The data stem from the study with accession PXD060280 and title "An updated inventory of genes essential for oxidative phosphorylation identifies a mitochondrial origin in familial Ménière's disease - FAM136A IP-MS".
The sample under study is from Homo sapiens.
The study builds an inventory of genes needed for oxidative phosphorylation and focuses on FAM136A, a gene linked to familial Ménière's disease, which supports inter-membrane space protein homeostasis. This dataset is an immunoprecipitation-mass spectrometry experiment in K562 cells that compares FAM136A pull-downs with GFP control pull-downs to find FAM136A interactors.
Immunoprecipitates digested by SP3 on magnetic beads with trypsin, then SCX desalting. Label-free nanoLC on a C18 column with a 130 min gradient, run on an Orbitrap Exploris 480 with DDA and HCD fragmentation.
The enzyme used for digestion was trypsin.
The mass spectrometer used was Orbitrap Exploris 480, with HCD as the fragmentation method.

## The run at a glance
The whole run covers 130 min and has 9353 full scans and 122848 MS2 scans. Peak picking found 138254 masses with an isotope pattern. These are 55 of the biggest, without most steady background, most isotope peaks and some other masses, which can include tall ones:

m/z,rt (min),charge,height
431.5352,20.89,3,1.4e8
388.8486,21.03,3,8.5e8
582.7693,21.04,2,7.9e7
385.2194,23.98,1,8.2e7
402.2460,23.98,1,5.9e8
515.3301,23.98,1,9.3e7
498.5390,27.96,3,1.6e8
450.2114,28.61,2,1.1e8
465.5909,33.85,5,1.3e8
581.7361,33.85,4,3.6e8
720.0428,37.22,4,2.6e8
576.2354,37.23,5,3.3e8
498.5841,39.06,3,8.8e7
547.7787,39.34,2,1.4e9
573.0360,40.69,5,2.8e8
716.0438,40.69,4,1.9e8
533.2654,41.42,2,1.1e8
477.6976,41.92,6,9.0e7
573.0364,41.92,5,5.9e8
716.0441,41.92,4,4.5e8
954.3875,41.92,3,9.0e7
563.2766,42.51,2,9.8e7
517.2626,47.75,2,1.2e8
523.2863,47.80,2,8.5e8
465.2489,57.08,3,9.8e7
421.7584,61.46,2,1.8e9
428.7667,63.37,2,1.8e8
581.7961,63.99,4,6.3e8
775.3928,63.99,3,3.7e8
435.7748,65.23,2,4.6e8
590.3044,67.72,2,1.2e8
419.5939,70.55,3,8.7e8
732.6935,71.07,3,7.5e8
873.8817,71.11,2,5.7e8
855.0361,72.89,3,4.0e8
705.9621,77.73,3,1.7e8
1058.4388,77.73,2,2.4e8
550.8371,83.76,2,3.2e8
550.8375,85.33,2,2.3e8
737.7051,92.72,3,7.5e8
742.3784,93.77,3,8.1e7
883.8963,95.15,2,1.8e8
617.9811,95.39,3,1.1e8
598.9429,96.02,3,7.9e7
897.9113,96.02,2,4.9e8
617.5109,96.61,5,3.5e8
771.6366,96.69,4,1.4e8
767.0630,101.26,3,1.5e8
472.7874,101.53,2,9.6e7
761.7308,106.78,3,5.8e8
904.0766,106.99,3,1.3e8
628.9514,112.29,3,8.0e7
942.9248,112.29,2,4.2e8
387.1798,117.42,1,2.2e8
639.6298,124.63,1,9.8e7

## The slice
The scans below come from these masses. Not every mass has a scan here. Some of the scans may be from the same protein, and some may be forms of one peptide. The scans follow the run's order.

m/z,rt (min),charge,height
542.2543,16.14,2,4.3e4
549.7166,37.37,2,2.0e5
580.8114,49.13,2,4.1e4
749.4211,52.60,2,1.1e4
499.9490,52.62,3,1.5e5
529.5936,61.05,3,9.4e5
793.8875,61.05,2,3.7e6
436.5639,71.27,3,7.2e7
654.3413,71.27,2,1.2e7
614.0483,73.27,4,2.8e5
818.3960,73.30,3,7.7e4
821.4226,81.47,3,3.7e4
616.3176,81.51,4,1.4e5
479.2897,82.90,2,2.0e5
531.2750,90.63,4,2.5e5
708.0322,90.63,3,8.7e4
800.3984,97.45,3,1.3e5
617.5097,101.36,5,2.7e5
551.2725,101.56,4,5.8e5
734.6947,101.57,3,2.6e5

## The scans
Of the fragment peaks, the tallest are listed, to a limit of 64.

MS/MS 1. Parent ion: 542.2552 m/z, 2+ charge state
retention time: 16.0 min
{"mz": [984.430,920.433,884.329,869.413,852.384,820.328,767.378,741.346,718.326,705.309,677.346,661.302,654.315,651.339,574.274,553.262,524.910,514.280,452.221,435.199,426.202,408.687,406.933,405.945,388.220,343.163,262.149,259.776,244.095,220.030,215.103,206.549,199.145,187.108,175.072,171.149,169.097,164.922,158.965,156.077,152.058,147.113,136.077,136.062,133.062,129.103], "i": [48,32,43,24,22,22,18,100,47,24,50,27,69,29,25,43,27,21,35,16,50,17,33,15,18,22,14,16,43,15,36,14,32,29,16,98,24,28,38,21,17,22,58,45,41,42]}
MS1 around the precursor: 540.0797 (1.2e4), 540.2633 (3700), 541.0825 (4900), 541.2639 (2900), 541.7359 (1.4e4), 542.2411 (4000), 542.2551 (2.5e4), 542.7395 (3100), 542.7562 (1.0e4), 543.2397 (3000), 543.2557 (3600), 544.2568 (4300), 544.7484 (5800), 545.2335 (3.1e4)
Interpreted peaks: y1 at 147.11; y4 at 452.22; y5 at 553.26; y6 at 654.32; y7 at 741.35; y8 at 869.41; y8++ at 435.20; y9 at 984.43; b2 at 215.10; b3 at 343.16; y1-H2O at 129.10; y4-CH4SO at 388.22; y7-CH4SO at 677.35; y8-NH3 at 852.38; y8-H2O++ at 426.20; y9-CH4SO at 920.43; a2 at 187.11
Interpretation: VDQSTTSM(ox)AK [near certain]

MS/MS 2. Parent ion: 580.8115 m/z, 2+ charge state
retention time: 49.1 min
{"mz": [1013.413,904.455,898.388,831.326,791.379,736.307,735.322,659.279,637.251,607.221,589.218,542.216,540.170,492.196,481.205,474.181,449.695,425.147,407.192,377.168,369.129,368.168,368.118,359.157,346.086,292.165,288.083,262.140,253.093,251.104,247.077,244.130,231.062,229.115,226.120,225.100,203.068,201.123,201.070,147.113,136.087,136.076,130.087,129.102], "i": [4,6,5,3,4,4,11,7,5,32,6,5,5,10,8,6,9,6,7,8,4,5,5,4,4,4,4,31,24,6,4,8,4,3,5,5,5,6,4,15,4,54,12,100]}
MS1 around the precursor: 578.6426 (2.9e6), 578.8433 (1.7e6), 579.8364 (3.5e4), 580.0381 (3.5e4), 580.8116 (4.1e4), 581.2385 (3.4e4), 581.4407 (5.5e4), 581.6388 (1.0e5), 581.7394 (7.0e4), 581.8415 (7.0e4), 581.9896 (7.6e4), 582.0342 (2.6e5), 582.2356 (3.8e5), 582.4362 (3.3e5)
Interpreted peaks: no assignments
Interpretation: no reliable match

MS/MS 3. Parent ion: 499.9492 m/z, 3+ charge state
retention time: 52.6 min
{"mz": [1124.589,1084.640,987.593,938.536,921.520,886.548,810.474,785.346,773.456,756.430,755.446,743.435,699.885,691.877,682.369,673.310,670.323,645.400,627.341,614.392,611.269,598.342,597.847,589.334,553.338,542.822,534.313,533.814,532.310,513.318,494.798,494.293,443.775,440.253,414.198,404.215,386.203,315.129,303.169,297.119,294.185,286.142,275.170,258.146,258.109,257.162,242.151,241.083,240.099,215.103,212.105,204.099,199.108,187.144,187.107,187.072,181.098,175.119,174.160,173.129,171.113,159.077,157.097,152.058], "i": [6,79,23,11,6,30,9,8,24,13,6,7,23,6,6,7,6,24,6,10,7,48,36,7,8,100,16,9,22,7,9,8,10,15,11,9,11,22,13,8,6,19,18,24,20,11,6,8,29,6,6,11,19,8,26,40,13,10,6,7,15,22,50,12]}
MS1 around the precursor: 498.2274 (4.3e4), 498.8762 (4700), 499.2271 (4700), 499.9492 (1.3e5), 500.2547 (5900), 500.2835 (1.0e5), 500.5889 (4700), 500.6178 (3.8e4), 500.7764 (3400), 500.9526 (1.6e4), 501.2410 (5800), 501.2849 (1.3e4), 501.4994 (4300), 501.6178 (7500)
Interpreted peaks: y2 at 275.17; y3 at 404.22; y4 at 532.31; y5 at 645.40; y6 at 773.46; y7 at 886.55; y7++ at 443.78; y8 at 987.59; y8++ at 494.29; y9 at 1084.64; y9++ at 542.82; y12++ at 699.89; b2 at 157.10; b3 at 286.14; b4 at 414.20; y2-H2O at 257.16; y3-H2O at 386.20; y6-H2O at 755.45; y6-NH3 at 756.43; y9-H2O++ at 533.81; y9-NH3++ at 534.31; y10-H2O++ at 597.85; y10-NH3++ at 598.34; a3 at 258.15; int(GE-CO) at 159.08; int(PT-CO) at 171.11; int(PT-H2O) at 181.10; int(GE) at 187.07; int(PT) at 199.11; int(EQ-H2O) at 240.10; int(LQ) at 242.15; int(EQ) at 258.11; int(GEQ-H2O) at 297.12; int(GEQ) at 315.13; int(QPTL) at 440.25; int(PTLQL) at 553.34; y8++ isotope at 494.80
Interpretation: VGEQPTLQLKEQK [near certain]

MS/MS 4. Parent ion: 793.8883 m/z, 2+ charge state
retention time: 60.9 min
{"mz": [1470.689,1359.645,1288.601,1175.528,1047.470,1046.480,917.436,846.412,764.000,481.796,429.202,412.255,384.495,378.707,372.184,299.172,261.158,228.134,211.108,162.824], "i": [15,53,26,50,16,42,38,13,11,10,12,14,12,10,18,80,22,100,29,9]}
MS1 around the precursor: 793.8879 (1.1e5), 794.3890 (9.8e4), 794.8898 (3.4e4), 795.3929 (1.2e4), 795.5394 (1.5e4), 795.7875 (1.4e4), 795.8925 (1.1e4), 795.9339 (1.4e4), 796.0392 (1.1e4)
Interpreted peaks: y2 at 261.16; y7 at 846.41; y8 at 917.44; y9 at 1046.48; y10 at 1175.53; y11 at 1288.60; y12 at 1359.65; b2 at 228.13; b3 at 299.17; b4 at 412.26; y3-H2O at 372.18; y13-NH3 at 1470.69; b2-NH3 at 211.11
Interpretation: VQALEEANNDLENK [near certain]

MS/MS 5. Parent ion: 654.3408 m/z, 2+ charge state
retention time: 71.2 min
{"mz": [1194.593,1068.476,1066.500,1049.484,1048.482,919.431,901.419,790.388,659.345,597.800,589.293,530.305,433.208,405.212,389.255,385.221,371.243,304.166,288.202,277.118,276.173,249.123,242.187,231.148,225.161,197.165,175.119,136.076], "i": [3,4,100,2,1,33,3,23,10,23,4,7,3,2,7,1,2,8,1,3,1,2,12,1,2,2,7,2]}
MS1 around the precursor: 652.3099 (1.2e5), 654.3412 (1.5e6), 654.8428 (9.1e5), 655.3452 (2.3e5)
Interpreted peaks: y1 at 175.12; y2 at 288.20; y4 at 530.31; y5 at 659.35; y6 at 790.39; y7 at 919.43; y8 at 1066.50; y9 at 1194.59; y9++ at 597.80; b2 at 242.19; b3 at 389.26; y3-NH3 at 385.22; y7-H2O at 901.42; y8-H2O at 1048.48; y9-NH3++ at 589.29; b2-NH3 at 225.16; b3-H2O at 371.24; int(FE-CO) at 249.12; int(KF) at 276.17; int(FE) at 277.12; int(KFE) at 405.21
Interpretation: IKFEMEQNLR [near certain]

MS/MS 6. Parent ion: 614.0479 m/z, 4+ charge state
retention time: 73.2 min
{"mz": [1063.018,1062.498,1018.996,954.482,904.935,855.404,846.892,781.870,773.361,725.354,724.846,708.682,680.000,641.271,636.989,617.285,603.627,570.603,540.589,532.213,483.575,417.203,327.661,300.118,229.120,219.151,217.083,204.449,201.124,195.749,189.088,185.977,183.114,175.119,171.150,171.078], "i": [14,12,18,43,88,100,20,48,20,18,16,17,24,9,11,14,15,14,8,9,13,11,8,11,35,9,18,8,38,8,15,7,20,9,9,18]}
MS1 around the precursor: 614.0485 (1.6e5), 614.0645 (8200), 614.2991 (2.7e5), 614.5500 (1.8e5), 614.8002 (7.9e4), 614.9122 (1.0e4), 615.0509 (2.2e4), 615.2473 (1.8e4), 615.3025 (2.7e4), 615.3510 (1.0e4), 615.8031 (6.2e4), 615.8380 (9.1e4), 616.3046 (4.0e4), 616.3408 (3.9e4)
Interpreted peaks: y1 at 175.12; y10++ at 617.29; y12++ at 724.85; y12+++ at 483.58; y13++ at 781.87; y14++ at 855.40; y14+++ at 570.60; y15++ at 904.94; y15+++ at 603.63; y16++ at 954.48; y17++ at 1019.00; y18++ at 1062.50; y18+++ at 708.68; b2 at 229.12; b4 at 417.20; y13-NH3++ at 773.36; y14-NH3++ at 846.89; a2 at 201.12; int(TS-H2O) at 171.08; int(TS) at 189.09; int(DT) at 217.08; y12++ isotope at 725.35
Interpretation: LDTSEVVFNSKEQGSWGREER [near certain]

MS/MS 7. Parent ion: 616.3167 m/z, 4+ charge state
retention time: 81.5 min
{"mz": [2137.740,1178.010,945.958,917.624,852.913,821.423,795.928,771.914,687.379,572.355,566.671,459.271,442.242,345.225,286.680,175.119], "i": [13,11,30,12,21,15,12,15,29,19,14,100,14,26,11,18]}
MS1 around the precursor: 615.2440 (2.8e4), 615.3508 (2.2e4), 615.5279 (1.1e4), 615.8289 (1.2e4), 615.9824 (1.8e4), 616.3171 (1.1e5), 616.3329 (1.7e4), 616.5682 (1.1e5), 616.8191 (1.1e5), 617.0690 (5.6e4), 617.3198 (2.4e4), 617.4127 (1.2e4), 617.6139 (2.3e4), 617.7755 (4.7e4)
Interpreted peaks: y1 at 175.12; y3 at 345.23; y4 at 459.27; y5 at 572.36; y5++ at 286.68; y6 at 687.38; b16++ at 945.96; y4-NH3 at 442.24; precursor+++ at 821.42
Interpretation: IKFEM(ox)EQNLRQGVDADINGLR [very likely]

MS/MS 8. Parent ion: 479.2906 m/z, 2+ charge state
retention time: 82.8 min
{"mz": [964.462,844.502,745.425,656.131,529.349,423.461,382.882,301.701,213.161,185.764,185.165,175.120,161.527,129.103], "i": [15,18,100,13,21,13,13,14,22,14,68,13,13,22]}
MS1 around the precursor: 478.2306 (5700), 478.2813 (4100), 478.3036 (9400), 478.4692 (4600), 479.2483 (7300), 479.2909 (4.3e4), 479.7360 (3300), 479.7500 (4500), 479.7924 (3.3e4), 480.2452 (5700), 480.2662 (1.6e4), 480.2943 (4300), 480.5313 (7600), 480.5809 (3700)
Interpreted peaks: y1 at 175.12; y4 at 529.35; y6 at 745.43; b2 at 213.16; a2 at 185.17
Interpretation: LVTDLLQR [very likely]

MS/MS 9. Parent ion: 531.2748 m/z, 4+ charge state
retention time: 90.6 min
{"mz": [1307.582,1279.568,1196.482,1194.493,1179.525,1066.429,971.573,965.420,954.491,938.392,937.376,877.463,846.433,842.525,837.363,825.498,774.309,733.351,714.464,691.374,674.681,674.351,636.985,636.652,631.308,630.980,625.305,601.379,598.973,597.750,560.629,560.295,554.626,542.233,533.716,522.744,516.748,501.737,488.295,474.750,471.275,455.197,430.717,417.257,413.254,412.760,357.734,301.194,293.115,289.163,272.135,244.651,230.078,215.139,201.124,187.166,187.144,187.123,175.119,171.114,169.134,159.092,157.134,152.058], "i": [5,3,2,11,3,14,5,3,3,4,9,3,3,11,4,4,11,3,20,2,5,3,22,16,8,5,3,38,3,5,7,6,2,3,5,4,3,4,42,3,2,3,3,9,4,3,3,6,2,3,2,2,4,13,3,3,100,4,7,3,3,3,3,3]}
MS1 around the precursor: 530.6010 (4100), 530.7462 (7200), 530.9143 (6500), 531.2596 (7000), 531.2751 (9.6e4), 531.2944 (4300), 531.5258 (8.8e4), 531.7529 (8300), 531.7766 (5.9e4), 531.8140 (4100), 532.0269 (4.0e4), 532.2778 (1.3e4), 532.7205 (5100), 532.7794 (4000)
Interpreted peaks: y1 at 175.12; y2 at 289.16; y3 at 417.26; y4 at 488.30; y4++ at 244.65; y5 at 601.38; y5++ at 301.19; y6 at 714.46; y6++ at 357.73; y7 at 842.53; y8 at 971.57; y13+++ at 560.30; y15+++ at 636.65; y16+++ at 674.35; b2 at 215.14; y2-NH3 at 272.14; y4-NH3 at 471.28; y7-NH3 at 825.50; y7-NH3++ at 413.25; a2 at 187.14; int(ND) at 230.08; int(EY) at 293.12; y13+++ isotope at 560.63; y15+++ isotope at 636.99; y16+++ isotope at 674.68
Interpretation: TLNDMRQEYEQLIAKNR [near certain]

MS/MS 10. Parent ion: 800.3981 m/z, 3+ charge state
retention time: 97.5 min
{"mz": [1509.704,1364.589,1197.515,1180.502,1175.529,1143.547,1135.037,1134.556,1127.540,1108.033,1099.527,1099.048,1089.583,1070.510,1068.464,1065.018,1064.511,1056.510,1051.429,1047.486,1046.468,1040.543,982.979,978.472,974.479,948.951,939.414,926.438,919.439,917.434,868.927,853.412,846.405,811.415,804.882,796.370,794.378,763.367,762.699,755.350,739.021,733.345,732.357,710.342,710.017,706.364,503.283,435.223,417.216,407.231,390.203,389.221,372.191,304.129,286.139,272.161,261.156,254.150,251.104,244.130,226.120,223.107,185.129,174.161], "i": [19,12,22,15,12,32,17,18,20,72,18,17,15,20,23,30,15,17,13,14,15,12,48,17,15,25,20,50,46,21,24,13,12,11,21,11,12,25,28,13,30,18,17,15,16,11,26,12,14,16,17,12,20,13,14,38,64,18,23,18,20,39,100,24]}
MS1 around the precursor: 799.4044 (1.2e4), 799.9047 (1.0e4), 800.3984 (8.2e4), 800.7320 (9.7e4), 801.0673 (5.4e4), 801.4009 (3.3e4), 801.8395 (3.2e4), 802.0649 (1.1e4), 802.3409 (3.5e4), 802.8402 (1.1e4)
Relative to scan 4, the neutral mass is about 812.41 Da heavier. Recurring here: that scan's y2, y7, y8 and y9.
Interpreted peaks: y2 at 261.16; y3 at 390.20; y4 at 503.28; y6 at 732.36; y7 at 846.41; y8 at 917.43; y9 at 1046.47; y10 at 1197.52; y13 at 1509.70; y13++ at 755.35; y14++ at 804.88; y15++ at 868.93; y16++ at 926.44; y17++ at 982.98; y18++ at 1064.51; y18+++ at 710.02; y19++ at 1108.03; y19+++ at 739.02; y20++ at 1143.55; y20+++ at 762.70; b2 at 185.13; b3 at 272.16; b4 at 435.22; b10 at 1089.58; b17++ at 948.95; y2-NH3 at 244.13; y3-H2O at 372.19; y12-NH3 at 1364.59; y14-NH3++ at 796.37; y17-NH3++ at 974.48; y19-NH3++ at 1099.53; y20-H2O++ at 1134.56; y20-NH3++ at 1135.04; b3-H2O at 254.15; b4-H2O at 417.22; a4 at 407.23; precursor-H2O+++ at 794.38; int(SY-CO) at 223.11; int(SY) at 251.10; y18++ isotope at 1065.02
Interpretation: LASYLDKVQALEEANNDLENK with a sodium ion in place of a proton (+21.982 Da); the site is not settled [very likely]

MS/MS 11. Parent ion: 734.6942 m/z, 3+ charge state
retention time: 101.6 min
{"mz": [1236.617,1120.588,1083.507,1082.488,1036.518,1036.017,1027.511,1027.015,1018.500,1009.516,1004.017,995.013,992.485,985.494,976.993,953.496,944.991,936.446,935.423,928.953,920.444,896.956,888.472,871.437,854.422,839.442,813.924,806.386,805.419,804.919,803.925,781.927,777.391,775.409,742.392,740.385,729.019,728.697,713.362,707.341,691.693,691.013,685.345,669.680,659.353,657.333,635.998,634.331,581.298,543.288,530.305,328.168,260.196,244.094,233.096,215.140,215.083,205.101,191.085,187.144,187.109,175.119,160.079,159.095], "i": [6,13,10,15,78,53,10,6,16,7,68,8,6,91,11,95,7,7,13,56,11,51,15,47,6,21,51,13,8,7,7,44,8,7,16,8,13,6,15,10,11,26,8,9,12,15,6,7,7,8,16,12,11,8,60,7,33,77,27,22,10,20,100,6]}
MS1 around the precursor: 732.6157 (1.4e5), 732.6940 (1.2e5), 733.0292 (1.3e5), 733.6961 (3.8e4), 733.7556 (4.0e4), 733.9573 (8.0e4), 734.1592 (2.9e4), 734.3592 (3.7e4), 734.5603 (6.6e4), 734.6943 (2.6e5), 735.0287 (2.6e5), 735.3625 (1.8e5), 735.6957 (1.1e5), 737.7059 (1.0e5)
Against scan 5, this peptide measures about 894.39 Da heavier. Shared peaks include scan 5's y1, y4 and y5.
Interpreted peaks: y1 at 175.12; y4 at 530.31; y5 at 659.35; y6 at 806.39; y7 at 935.42; y8 at 1082.49; y11++ at 740.39; y12++ at 813.92; y13++ at 871.44; y14++ at 928.95; y15++ at 985.49; y15+++ at 657.33; y16++ at 1036.02; y16+++ at 691.01; b2 at 233.10; b8 at 992.49; b9 at 1120.59; b10++ at 634.33; y8-CH4SO at 1018.50; y12-CH4SO++ at 781.93; y12-H2O++ at 804.92; y12-NH3++ at 805.42; y13-CH4SO++ at 839.44; y14-CH4SO++ at 896.96; y14-NH3++ at 920.44; y15-CH4SO++ at 953.50; y15-NH3++ at 976.99; y16-CH4SO++ at 1004.02; y16-H2O++ at 1027.02; y16-NH3++ at 1027.51; b2-H2O at 215.08; b3-H2O at 328.17; a2 at 205.10; precursor-CH4SO+++ at 713.36; precursor-H2O+++ at 728.70; precursor-NH3+++ at 729.02; int(TL-CO) at 187.14; int(TL) at 215.14; y16++ isotope at 1036.52
Interpretation: MTLDDFRIKFEM(ox)EQNLR [near certain]

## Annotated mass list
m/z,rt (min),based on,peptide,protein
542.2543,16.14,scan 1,VDQSTTSM(ox)AK,IKBIP
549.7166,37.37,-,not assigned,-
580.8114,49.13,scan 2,not assigned,-
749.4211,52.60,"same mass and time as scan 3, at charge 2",VGEQPTLQLKEQK,IL36G
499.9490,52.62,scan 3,VGEQPTLQLKEQK,IL36G
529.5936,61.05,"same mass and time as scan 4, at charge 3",VQALEEANNDLENK,KRT9 (or a close relative)
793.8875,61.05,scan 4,VQALEEANNDLENK,KRT9 (or a close relative)
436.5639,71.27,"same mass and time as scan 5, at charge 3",IKFEMEQNLR,KRT9 (or a close relative)
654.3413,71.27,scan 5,IKFEMEQNLR,KRT9 (or a close relative)
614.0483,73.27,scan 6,LDTSEVVFNSKEQGSWGREER,LGALS7
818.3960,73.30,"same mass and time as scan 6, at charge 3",LDTSEVVFNSKEQGSWGREER,LGALS7
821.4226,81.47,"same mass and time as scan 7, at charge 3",IKFEM(ox)EQNLRQGVDADINGLR,KRT9 (or a close relative)
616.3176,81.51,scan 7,IKFEM(ox)EQNLRQGVDADINGLR,KRT9 (or a close relative)
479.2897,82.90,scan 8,LVTDLLQR,IKBIP
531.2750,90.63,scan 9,TLNDMRQEYEQLIAKNR,KRT9 (or a close relative)
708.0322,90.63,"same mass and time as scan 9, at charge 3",TLNDMRQEYEQLIAKNR,KRT9 (or a close relative)
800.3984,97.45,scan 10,"LASYLDKVQALEEANNDLENK plus a sodium ion in place of a proton (+21.982 Da), site not determined",KRT9 (or a close relative)
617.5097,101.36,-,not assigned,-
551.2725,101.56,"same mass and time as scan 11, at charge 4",MTLDDFRIKFEM(ox)EQNLR,KRT9 (or a close relative)
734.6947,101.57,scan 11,MTLDDFRIKFEM(ox)EQNLR,KRT9 (or a close relative)

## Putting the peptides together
- Scans 1 and 8: 2 peptides of Inhibitor of nuclear factor kappa-B kinase-interacting protein (IKBIP, Q70UQ0). These scans cover residues 157-166 and 308-315 of its 350 residues.
- Scans 4, 5, 7, 9, 10 and 11: 6 peptides of Keratin, type I cytoskeletal 9 (KRT9, P35527). These scans cover residues 164-184, 234-261 and 322-338 of its 623 residues.